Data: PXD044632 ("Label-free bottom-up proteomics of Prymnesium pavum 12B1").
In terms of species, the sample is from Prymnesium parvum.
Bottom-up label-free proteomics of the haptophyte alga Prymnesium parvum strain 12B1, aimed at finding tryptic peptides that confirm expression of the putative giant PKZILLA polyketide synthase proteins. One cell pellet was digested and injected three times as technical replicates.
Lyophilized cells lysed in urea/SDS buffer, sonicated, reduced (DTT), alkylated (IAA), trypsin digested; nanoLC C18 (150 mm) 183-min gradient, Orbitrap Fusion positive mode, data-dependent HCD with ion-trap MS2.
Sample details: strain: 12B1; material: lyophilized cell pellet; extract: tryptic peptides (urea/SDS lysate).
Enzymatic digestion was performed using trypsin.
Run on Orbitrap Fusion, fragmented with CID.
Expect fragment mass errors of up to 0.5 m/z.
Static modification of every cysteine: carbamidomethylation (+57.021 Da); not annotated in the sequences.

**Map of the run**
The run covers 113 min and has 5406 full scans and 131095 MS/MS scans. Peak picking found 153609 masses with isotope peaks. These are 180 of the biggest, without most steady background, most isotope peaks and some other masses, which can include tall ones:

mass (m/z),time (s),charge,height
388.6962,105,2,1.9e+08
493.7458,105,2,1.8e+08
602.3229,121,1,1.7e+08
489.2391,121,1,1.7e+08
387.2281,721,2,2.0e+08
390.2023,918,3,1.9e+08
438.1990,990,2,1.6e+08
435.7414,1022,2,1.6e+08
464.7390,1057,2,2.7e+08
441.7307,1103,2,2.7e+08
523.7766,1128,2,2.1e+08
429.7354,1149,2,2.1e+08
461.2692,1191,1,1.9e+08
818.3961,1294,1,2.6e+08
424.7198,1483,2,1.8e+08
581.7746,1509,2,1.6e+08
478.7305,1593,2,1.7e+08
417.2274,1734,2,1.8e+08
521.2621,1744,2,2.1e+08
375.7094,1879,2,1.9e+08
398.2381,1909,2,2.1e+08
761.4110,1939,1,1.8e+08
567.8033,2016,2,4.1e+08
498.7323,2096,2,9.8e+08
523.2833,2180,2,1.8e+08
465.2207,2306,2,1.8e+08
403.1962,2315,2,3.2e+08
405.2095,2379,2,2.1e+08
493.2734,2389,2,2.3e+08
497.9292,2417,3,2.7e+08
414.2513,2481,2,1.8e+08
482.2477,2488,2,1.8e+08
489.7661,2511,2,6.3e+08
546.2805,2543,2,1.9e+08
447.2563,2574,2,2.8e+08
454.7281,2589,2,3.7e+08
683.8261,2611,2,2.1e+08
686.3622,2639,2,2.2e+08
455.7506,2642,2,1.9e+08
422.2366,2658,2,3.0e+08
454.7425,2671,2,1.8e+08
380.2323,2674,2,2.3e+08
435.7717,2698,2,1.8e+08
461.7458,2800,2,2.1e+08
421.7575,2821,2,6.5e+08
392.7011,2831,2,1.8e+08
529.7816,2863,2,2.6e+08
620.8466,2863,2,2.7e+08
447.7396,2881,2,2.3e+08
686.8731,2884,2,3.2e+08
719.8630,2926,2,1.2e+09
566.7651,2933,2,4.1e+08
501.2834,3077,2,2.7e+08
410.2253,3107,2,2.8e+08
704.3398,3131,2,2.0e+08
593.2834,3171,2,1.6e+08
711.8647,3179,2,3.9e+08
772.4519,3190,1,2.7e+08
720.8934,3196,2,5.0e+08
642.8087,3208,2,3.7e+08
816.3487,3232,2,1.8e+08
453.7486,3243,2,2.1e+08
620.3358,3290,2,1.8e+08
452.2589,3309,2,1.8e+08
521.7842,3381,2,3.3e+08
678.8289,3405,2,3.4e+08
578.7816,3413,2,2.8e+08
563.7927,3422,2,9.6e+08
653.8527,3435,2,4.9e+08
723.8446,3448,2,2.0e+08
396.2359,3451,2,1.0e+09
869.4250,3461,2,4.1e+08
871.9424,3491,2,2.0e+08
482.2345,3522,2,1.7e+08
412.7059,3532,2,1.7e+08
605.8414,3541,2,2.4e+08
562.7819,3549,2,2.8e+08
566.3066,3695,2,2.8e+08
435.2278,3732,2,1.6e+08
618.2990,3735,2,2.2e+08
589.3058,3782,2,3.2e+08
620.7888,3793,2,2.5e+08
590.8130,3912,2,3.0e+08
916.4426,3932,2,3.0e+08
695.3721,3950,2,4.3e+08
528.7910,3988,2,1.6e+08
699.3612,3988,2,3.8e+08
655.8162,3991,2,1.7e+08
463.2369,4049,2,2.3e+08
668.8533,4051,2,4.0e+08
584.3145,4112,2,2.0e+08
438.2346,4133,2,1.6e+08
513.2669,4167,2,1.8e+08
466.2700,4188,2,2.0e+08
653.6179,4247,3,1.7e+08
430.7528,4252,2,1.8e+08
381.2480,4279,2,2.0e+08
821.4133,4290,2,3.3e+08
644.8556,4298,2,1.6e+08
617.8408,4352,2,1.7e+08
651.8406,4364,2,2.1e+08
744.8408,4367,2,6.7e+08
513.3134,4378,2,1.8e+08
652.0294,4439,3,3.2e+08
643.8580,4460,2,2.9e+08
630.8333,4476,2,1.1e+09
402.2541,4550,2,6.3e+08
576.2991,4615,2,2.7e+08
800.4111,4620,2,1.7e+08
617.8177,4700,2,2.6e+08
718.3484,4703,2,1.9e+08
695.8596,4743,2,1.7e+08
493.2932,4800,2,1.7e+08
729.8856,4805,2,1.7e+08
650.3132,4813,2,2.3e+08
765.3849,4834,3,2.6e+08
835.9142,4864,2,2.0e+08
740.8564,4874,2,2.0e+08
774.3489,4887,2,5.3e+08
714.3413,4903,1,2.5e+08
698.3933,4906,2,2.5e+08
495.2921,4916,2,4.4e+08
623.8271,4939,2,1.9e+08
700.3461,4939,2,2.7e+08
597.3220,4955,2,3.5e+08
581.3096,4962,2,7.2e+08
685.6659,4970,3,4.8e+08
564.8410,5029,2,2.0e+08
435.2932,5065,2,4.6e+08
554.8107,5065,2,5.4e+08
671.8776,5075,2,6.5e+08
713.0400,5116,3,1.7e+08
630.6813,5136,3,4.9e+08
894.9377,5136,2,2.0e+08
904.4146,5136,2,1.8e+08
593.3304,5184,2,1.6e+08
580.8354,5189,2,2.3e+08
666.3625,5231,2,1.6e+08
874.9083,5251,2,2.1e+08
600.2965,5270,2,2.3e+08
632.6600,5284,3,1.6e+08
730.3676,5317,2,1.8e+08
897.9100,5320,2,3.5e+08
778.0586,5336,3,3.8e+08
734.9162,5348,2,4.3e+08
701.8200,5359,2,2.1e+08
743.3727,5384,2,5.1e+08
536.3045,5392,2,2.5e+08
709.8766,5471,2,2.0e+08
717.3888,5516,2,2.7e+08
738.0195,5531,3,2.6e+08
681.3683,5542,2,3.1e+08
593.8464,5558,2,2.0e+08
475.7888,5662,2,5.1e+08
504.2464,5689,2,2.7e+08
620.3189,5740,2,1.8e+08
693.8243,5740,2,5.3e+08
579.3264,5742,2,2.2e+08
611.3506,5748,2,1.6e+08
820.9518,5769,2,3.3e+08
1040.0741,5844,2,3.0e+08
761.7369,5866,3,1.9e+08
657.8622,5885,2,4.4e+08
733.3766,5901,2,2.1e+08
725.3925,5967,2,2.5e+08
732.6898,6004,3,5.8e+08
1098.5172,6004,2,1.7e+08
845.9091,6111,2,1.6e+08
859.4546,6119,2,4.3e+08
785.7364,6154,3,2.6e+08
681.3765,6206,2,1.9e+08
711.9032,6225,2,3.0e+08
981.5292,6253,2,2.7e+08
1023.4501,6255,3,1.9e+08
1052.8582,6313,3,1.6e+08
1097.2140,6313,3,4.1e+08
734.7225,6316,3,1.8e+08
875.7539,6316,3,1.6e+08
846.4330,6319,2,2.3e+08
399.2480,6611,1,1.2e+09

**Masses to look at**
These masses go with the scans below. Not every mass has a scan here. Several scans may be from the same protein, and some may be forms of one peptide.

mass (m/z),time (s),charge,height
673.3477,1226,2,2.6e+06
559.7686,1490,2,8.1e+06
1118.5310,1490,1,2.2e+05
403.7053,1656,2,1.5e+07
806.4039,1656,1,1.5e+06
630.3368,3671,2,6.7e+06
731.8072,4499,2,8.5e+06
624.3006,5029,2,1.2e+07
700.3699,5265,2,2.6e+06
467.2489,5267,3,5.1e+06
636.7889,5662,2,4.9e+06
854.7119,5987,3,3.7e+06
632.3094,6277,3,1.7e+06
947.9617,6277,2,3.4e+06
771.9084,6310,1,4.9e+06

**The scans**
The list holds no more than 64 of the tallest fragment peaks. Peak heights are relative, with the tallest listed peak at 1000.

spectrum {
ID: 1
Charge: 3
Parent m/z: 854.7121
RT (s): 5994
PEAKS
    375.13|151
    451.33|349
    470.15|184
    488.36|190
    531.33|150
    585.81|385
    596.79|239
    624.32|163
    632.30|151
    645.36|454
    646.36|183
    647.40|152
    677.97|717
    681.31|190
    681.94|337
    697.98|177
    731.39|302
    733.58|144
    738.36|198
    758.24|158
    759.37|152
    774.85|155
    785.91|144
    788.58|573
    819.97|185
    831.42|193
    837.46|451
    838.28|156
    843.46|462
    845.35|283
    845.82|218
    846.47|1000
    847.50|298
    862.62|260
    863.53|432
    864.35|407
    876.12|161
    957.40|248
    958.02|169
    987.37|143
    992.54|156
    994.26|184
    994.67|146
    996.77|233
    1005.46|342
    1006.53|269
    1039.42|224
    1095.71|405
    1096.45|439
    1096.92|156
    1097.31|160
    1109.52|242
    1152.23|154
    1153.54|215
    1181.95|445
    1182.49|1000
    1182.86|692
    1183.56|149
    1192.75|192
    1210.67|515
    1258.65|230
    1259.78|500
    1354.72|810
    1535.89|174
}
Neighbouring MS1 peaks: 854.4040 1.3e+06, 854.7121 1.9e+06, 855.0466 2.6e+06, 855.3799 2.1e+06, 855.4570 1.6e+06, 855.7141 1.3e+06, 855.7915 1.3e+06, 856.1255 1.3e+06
Peptide: SLGDNYCDYIDKLCSLNNAGNR 0.90
Fragment matches:
- 531.33: y5
- 645.36: y6
- 758.24: y7
- 845.35: y8
- 1005.46: y9
- 624.32: y11^2
- 681.31: y12^2
- 738.36: y13^2
- 957.40: y16^2
- 1095.71: y18^2
- 1181.95: y20^2
- 987.37: y9-H2O
- 470.15: b5-NH3
- 632.30: b6-H2O
- 646.36: y6 13C
- 1006.53: y9 13C

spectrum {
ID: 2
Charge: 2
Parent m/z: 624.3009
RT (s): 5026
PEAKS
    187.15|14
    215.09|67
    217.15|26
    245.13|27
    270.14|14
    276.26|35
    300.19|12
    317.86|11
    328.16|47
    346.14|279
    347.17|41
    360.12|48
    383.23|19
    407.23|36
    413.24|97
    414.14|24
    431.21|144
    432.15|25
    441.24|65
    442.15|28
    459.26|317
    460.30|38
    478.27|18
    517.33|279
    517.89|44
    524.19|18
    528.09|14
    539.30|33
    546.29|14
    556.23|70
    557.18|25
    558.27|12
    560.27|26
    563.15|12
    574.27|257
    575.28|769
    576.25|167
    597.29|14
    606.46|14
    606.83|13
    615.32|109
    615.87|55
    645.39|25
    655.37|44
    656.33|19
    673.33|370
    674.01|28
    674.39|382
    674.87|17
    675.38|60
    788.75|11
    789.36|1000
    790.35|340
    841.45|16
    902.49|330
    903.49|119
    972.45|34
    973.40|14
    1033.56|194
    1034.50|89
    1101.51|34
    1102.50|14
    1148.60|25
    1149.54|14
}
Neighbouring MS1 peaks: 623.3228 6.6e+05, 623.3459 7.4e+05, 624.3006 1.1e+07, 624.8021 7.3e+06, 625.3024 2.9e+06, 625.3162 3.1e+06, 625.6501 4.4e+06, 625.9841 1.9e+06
Peptide: VDMLDVPAMEK 0.99
Fragment matches:
- 276.26: y2
- 407.23: y3
- 478.27: y4
- 575.28: y5
- 674.39: y6
- 789.36: y7
- 902.49: y8
- 1033.56: y9
- 517.33: y9^2
- 1148.60: y10
- 215.09: b2
- 346.14: b3
- 459.26: b4
- 574.27: b5
- 673.33: b6
- 841.45: b8
- 972.45: b9
- 1101.51: b10
- 328.16: b3-H2O
- 441.24: b4-H2O
- 556.23: b5-H2O
- 655.37: b6-H2O
- 187.15: a2
- 431.21: a4
- 645.39: a6
- 615.32: parent-H2O^2
- 557.18: b5-H2O 13C
- 576.25: y5 13C
- 790.35: y7 13C
- 903.49: y8 13C
- 973.40: b9 13C
- 1034.50: y9 13C
- 1102.50: b10 13C
- 1149.54: y10 13C

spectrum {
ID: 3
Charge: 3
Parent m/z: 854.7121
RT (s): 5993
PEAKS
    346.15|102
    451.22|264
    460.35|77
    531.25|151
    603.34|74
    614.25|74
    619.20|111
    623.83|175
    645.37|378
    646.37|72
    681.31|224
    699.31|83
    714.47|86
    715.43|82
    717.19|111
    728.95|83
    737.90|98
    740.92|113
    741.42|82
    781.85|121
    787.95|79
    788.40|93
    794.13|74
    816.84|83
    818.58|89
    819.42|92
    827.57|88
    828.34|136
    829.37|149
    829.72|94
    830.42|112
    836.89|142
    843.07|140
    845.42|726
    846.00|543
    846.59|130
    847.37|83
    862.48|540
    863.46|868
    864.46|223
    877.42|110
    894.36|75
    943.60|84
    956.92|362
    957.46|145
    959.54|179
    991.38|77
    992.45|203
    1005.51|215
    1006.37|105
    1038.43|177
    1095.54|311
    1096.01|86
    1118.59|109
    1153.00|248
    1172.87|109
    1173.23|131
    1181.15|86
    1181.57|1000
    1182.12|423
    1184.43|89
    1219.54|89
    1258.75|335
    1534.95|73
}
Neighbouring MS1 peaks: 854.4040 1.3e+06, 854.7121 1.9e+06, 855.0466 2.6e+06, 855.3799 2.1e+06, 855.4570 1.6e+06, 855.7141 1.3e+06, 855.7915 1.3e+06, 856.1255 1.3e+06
The same precursor as scan 1 and at about the same time. Shared peaks include scan 1's y8, y9, y11^2, y12^2, y13^2, y16^2, y18^2 and y20^2.
Peptide: SLGDNYCDYIDKLCSLNNAGNR 0.99
Fragment matches:
- 346.15: y3
- 531.25: y5
- 645.37: y6
- 845.42: y8
- 1005.51: y9
- 1118.59: y10
- 623.83: y11^2
- 681.31: y12^2
- 737.90: y13^2
- 819.42: y14^2
- 956.92: y16^2
- 1038.43: y17^2
- 1095.54: y18^2
- 1153.00: y19^2
- 1181.57: y20^2
- 788.40: y20^3
- 959.54: b16^2
- 741.42: y7-NH3
- 828.34: y8-NH3
- 728.95: y13-H2O^2
- 1184.43: b10-NH3
- 646.37: y6 13C
- 1006.37: y9 13C

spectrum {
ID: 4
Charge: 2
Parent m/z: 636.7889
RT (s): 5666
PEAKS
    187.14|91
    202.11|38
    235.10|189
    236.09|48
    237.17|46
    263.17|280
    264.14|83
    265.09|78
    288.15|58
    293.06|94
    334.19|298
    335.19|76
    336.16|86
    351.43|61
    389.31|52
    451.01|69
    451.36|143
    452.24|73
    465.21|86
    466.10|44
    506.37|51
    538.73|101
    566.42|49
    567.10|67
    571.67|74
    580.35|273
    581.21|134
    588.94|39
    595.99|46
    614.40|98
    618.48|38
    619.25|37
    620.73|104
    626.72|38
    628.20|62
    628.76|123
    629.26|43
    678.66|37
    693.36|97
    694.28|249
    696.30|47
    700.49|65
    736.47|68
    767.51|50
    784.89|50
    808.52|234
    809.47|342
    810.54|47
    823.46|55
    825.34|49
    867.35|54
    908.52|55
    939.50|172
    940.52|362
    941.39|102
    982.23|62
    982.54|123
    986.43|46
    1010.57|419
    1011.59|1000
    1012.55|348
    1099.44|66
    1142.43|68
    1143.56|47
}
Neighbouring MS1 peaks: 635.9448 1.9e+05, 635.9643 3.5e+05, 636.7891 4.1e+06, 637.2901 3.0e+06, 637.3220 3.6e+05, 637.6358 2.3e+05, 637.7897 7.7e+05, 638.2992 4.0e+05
Peptide: MMAMDIEYLR 0.99
Fragment matches:
- 288.15: y2
- 451.36: y3
- 580.35: y4
- 808.52: y6
- 939.50: y7
- 1010.57: y8
- 263.17: b2
- 334.19: b3
- 465.21: b4
- 693.36: b6
- 235.10: a2
- 581.21: y4 13C

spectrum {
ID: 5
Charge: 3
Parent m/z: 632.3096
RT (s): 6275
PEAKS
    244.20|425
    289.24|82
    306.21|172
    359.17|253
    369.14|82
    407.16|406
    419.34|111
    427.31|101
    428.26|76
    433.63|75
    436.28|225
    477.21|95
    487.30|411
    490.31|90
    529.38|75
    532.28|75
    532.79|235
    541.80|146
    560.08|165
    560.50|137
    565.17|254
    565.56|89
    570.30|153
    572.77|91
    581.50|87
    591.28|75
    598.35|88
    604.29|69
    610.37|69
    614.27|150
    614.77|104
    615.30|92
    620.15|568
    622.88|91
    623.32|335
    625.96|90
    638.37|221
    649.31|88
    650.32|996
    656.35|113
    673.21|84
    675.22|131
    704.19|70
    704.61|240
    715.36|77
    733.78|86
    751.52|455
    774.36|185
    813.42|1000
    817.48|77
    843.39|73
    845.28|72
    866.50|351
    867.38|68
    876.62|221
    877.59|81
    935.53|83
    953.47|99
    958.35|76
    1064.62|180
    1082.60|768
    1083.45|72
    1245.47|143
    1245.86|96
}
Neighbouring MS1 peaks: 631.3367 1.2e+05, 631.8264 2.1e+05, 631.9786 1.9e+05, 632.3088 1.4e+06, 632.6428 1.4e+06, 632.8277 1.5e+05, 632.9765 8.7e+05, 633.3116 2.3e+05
Peptide: LPQWLLDSEYYQDPK 0.99
Fragment matches:
- 244.20: y2
- 359.17: y3
- 487.30: y4
- 650.32: y5
- 813.42: y6
- 407.16: y6^2
- 572.77: y9^2
- 843.39: y13^2
- 638.37: b5
- 751.52: b6
- 866.50: b7
- 433.63: b7^2
- 953.47: b8
- 477.21: b8^2
- 1082.60: b9
- 541.80: b9^2
- 623.32: b10^2
- 935.53: b8-H2O
- 532.79: b9-H2O^2
- 817.48: b13-H2O^2
- 610.37: a5
- 867.38: b7 13C
- 1083.45: b9 13C

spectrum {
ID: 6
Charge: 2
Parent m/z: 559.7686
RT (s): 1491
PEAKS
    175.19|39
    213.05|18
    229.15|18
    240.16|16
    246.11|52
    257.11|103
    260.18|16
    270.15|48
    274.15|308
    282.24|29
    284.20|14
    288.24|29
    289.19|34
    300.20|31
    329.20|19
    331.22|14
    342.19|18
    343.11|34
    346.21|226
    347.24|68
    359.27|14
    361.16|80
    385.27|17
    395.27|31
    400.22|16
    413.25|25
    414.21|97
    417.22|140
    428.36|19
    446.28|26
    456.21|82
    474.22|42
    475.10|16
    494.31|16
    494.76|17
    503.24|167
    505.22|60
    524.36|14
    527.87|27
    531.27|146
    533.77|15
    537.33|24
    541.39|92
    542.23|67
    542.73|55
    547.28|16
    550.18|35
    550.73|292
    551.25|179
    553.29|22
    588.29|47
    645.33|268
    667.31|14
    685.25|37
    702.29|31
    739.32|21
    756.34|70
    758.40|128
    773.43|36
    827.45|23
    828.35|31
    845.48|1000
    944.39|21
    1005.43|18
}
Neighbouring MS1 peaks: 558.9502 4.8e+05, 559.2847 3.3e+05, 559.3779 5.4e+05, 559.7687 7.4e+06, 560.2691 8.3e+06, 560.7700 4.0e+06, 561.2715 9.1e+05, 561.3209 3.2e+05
Against scan 1, this peptide measures about 1443.59 Da lighter. The peaks in common include that scan's y5, y6, y7 and y8.
Peptide: LCSLNNAGNR 0.99
Fragment matches:
- 175.19: y1
- 289.19: y2
- 346.21: y3
- 417.22: y4
- 531.27: y5
- 645.33: y6
- 758.40: y7
- 845.48: y8
- 503.24: y9^2
- 274.15: b2
- 361.16: b3
- 474.22: b4
- 588.29: b5
- 702.29: b6
- 773.43: b7
- 944.39: b9
- 827.45: y8-H2O
- 828.35: y8-NH3
- 414.21: y8-H2O^2
- 343.11: b3-H2O
- 456.21: b4-H2O
- 685.25: b6-NH3
- 756.34: b7-NH3
- 246.11: a2
- 446.28: a4
- 550.73: parent-H2O^2
- 475.10: b4 13C

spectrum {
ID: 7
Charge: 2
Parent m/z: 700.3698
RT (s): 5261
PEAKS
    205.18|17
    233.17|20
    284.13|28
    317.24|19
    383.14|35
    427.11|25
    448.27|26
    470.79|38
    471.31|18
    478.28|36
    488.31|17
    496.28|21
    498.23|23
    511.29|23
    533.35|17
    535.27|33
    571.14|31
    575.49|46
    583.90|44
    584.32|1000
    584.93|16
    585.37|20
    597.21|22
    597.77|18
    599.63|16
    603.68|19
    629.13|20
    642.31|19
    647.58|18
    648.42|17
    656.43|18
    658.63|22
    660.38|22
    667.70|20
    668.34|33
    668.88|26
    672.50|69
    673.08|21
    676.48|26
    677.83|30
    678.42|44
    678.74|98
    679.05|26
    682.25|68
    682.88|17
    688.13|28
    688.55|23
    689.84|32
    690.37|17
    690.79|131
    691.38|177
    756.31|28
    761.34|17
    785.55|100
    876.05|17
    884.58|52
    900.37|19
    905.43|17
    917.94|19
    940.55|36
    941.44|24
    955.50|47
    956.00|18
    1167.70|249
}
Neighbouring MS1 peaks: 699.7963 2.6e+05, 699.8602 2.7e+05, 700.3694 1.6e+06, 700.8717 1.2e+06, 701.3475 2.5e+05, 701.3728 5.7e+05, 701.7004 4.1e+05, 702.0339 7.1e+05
Peptide: TMPDAVIHFAGLK 0.99
Fragment matches:
- 535.27: y5
- 672.50: y6
- 785.55: y7
- 884.58: y8
- 955.50: y9
- 1167.70: y11
- 584.32: y11^2
- 233.17: b2
- 427.11: b4-H2O
- 498.23: b5-H2O
- 597.21: b6-H2O
- 691.38: parent-H2O^2

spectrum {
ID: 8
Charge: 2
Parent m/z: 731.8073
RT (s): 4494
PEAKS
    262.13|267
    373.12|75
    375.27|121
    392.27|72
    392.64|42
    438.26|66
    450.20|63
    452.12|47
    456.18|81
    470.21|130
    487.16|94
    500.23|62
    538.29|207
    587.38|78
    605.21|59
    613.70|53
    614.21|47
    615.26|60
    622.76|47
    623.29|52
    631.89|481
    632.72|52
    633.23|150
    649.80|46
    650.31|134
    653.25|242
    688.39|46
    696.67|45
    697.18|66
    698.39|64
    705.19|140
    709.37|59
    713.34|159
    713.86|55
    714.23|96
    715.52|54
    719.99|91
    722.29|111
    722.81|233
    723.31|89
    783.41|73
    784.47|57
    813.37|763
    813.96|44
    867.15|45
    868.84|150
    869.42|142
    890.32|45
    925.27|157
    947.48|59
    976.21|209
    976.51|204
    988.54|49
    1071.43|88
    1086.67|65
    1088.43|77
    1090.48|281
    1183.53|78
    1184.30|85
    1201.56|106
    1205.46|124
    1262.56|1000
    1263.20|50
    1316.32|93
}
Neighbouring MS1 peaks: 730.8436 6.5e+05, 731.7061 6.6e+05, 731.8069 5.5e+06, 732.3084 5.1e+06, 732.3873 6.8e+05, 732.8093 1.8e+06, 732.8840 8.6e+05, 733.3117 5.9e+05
Peptide: SLGDNYCDYIDK 0.99
Fragment matches:
- 262.13: y2
- 375.27: y3
- 538.29: y4
- 653.25: y5
- 813.37: y6
- 976.21: y7
- 1090.48: y8
- 1205.46: y9
- 1262.56: y10
- 631.89: y10^2
- 688.39: y11^2
- 373.12: b4
- 487.16: b5
- 650.31: b6
- 925.27: b8
- 1088.43: b9
- 1201.56: b10
- 1316.32: b11
- 470.21: b5-NH3
- 633.23: b6-NH3
- 1071.43: b9-NH3
- 1183.53: b10-H2O
- 722.81: parent-H2O^2

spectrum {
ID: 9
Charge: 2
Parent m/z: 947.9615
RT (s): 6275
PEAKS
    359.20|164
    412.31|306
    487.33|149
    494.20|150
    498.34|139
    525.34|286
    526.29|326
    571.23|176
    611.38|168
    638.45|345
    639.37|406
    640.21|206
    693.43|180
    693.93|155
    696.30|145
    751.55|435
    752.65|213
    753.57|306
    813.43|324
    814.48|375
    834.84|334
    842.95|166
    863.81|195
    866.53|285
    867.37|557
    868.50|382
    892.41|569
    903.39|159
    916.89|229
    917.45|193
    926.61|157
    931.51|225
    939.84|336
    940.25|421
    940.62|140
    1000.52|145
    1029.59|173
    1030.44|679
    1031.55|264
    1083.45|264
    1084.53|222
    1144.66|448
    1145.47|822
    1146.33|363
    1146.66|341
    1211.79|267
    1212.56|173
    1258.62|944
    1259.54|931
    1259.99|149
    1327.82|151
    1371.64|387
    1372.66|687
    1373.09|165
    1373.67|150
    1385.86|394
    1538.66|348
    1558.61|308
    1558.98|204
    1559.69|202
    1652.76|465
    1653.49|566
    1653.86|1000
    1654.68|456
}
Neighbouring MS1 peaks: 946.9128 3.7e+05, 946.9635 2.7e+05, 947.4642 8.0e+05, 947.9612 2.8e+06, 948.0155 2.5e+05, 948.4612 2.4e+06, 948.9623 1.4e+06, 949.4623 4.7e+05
The same neutral mass as scan 5, at another charge and at about the same time. Shared peaks include scan 5's b5, b6, b7, y3, y4, y6 and y13^2.
Peptide: LPQWLLDSEYYQDPK 0.90
Fragment matches:
- 359.20: y3
- 487.33: y4
- 813.43: y6
- 1029.59: y8
- 1144.66: y9
- 842.95: y13^2
- 525.34: b4
- 638.45: b5
- 751.55: b6
- 866.53: b7
- 939.84: parent-NH3^2
- 752.65: b6 13C

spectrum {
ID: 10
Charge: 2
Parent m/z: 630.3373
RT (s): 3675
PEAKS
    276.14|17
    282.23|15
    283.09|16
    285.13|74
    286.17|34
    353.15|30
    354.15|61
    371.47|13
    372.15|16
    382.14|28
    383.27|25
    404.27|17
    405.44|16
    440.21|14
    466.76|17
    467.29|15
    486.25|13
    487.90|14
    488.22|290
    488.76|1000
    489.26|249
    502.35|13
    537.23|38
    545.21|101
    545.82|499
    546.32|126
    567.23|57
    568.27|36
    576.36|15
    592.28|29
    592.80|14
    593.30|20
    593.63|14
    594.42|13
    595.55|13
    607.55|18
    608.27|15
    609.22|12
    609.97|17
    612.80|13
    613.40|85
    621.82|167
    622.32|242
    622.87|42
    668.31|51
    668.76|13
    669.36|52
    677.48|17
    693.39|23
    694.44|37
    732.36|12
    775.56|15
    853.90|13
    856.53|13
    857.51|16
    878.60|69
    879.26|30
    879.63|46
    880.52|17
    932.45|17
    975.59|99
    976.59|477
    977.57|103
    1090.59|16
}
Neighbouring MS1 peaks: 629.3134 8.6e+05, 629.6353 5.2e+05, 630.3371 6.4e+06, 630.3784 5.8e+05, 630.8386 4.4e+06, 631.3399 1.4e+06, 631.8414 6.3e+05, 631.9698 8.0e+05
Peptide: GLNPPITYQTR 0.99
Fragment matches:
- 567.23: y4
- 668.31: y5
- 878.60: y7
- 975.59: y8
- 488.76: y8^2
- 545.21: y9^2
- 285.13: b3
- 382.14: b4
- 592.28: b6
- 693.39: b7
- 354.15: a4
- 622.32: parent-NH3^2

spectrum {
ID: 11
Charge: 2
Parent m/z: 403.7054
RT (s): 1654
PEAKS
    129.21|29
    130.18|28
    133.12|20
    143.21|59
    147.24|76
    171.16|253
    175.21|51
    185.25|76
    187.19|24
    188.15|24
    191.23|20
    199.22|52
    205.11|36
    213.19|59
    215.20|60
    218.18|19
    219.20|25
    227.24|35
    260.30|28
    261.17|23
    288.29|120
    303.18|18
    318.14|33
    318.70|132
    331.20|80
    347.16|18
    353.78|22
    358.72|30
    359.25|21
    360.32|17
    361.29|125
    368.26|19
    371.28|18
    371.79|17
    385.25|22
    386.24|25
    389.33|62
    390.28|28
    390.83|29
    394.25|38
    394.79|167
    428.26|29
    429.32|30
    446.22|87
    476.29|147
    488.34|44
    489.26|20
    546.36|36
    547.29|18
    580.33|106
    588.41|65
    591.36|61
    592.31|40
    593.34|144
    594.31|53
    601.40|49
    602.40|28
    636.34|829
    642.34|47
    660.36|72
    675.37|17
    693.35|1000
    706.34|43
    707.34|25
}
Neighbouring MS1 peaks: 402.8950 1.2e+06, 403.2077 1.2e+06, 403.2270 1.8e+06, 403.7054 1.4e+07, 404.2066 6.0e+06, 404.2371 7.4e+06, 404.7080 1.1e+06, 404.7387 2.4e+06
Peptide: LGCDTLK 0.99
Fragment matches:
- 147.24: y1
- 260.30: y2
- 361.29: y3
- 476.29: y4
- 636.34: y5
- 318.70: y5^2
- 693.35: y6
- 171.16: b2
- 331.20: b3
- 446.22: b4
- 660.36: b6
- 675.37: y6-H2O
- 428.26: b4-H2O
- 642.34: b6-H2O
- 143.21: a2
- 303.18: a3
- 394.79: parent-H2O^2

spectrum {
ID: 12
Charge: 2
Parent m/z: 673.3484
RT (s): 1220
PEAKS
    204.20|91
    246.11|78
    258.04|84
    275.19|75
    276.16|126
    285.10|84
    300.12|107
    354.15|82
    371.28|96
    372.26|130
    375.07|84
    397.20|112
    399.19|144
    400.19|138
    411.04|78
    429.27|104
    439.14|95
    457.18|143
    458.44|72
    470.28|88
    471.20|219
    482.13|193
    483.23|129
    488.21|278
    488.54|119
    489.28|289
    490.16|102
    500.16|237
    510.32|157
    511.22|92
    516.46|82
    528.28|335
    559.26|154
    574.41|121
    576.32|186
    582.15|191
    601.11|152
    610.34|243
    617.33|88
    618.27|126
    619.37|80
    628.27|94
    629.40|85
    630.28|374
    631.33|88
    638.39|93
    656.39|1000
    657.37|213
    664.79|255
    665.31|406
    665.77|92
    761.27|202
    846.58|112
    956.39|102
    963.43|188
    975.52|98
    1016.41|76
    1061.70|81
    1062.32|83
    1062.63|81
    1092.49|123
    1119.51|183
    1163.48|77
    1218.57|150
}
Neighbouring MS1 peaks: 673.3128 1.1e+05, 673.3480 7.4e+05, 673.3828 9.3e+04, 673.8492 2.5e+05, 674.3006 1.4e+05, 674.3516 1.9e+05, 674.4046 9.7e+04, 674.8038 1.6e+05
Peptide: no peptide assigned

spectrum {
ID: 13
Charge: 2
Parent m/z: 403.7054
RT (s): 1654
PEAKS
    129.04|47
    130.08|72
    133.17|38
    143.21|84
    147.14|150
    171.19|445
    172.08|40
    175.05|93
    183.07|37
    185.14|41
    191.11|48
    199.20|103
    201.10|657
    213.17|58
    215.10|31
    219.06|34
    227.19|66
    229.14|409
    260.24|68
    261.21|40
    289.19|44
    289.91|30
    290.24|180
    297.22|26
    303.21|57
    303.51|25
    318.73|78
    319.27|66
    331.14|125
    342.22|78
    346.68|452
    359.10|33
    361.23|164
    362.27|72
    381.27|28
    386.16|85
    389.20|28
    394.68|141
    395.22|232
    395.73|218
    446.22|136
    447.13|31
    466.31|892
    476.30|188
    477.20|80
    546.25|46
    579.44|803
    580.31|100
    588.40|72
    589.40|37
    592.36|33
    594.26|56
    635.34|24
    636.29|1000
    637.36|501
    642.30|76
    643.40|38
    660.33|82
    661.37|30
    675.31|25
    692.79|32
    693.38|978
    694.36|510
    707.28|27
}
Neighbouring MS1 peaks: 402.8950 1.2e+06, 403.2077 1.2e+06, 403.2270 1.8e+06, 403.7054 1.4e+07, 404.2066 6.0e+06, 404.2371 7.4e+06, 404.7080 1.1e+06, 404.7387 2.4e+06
Same precursor as scan 11 and at about the same time. The peaks in common include scan 11's b4, b6, y1, y2, y3, y4, y5 and y6.
Peptide: LGCDTLK 0.99
Fragment matches:
- 147.14: y1
- 260.24: y2
- 361.23: y3
- 476.30: y4
- 636.29: y5
- 693.38: y6
- 171.19: b2
- 331.14: b3
- 446.22: b4
- 660.33: b6
- 130.08: y1-NH3
- 675.31: y6-H2O
- 642.30: b6-H2O
- 143.21: a2
- 303.21: a3
- 394.68: parent-H2O^2
- 447.13: b4 13C
- 477.20: y4 13C
- 637.36: y5 13C
- 643.40: b6-H2O 13C
- 661.37: b6 13C
- 694.36: y6 13C

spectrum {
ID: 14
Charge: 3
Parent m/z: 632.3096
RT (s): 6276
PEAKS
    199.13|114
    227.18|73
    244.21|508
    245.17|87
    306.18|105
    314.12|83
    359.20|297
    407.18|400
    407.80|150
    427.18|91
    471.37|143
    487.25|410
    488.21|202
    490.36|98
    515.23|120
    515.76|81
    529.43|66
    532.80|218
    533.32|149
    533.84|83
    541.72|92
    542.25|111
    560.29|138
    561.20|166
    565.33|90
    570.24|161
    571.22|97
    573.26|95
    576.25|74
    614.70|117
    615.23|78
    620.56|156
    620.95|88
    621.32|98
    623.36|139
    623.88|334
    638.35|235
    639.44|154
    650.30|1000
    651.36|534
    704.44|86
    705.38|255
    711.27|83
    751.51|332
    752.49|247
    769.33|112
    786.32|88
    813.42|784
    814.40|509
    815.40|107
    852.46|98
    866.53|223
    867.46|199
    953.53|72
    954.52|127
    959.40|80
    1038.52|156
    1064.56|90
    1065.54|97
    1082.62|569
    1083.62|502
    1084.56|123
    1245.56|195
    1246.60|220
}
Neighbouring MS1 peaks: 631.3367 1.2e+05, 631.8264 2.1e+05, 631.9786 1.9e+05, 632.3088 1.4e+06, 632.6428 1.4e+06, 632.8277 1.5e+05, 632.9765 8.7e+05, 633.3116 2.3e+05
Same precursor as scan 5 and at about the same time. Shared peaks include scan 5's b9^2, b10^2, y2, y3, y4, y5, y6 and y6^2.
Peptide: LPQWLLDSEYYQDPK 0.99
Fragment matches:
- 244.21: y2
- 359.20: y3
- 487.25: y4
- 650.30: y5
- 813.42: y6
- 407.18: y6^2
- 515.23: y8^2
- 638.35: b5
- 751.51: b6
- 866.53: b7
- 953.53: b8
- 1082.62: b9
- 541.72: b9^2
- 1245.56: b10
- 623.36: b10^2
- 227.18: y2-NH3
- 1064.56: b9-H2O
- 532.80: b9-H2O^2
- 651.36: y5 13C
- 814.40: y6 13C

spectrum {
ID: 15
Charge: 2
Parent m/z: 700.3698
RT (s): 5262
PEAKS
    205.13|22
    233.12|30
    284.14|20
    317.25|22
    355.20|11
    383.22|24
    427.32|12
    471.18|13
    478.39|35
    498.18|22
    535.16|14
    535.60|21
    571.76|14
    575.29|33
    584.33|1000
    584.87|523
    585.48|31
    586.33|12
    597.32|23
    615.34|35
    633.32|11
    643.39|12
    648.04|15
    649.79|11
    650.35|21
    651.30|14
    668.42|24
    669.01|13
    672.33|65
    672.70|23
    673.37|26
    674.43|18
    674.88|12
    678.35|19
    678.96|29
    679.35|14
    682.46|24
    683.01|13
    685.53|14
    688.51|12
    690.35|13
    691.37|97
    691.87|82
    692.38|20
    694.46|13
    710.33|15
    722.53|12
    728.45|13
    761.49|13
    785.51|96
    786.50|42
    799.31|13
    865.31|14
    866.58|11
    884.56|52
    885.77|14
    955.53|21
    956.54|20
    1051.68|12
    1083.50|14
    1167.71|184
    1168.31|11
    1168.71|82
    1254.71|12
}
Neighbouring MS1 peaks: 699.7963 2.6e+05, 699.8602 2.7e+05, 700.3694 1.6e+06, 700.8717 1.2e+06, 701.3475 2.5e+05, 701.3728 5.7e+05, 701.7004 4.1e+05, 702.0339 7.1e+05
Same precursor as scan 7 and at about the same time. Shared peaks include scan 7's b2, y6, y7, y8, y9, y11 and y11^2.
Peptide: TMPDAVIHFAGLK 0.99
Fragment matches:
- 317.25: y3
- 672.33: y6
- 785.51: y7
- 884.56: y8
- 955.53: y9
- 478.39: y9^2
- 1167.71: y11
- 584.33: y11^2
- 233.12: b2
- 615.34: b6
- 498.18: b5-H2O
- 597.32: b6-H2O
- 205.13: a2
- 691.37: parent-H2O^2
- 786.50: y7 13C

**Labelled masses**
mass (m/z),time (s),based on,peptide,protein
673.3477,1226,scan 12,unknown,-
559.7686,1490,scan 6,LCSLNNAGNR,GH16 domain-containing protein (A0AB34JCJ9)
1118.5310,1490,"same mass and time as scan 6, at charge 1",LCSLNNAGNR,GH16 domain-containing protein (A0AB34JCJ9)
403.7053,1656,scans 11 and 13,LGCDTLK,GH16 domain-containing protein (A0AB34JCJ9)
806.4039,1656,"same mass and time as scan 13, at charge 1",LGCDTLK,GH16 domain-containing protein (A0AB34JCJ9)
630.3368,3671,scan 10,GLNPPITYQTR,GH16 domain-containing protein (A0AB34JCJ9)
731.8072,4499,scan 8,SLGDNYCDYIDK,GH16 domain-containing protein (A0AB34JCJ9)
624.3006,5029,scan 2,VDMLDVPAMEK,UDP-glucose 4-epimerase (A0AB34IWI2)
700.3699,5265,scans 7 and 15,TMPDAVIHFAGLK,UDP-glucose 4-epimerase (A0AB34IWI2)
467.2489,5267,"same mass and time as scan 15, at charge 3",TMPDAVIHFAGLK,UDP-glucose 4-epimerase (A0AB34IWI2)
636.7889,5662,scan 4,MMAMDIEYLR,GH16 domain-containing protein (A0AB34JCJ9)
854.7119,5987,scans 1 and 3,SLGDNYCDYIDKLCSLNNAGNR,GH16 domain-containing protein (A0AB34JCJ9)
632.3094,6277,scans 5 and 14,LPQWLLDSEYYQDPK,GH16 domain-containing protein (A0AB34JCJ9)
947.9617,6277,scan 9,LPQWLLDSEYYQDPK,GH16 domain-containing protein (A0AB34JCJ9)
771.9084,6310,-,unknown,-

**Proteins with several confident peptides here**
- Scans 1, 3, 4, 5, 6, 8, 9, 10, 11, 13 and 14: 7 peptides of GH16 domain-containing protein (AB1Y20_003071, A0AB34JCJ9). These scans cover residues 564-573, 585-595, 630-658 and 716-730 of its 767 residues.
- Scans 2, 7 and 15: 2 peptides of UDP-glucose 4-epimerase (AB1Y20_008199, A0AB34IWI2). These scans cover residues 61-71 and 76-88 of its 341 residues.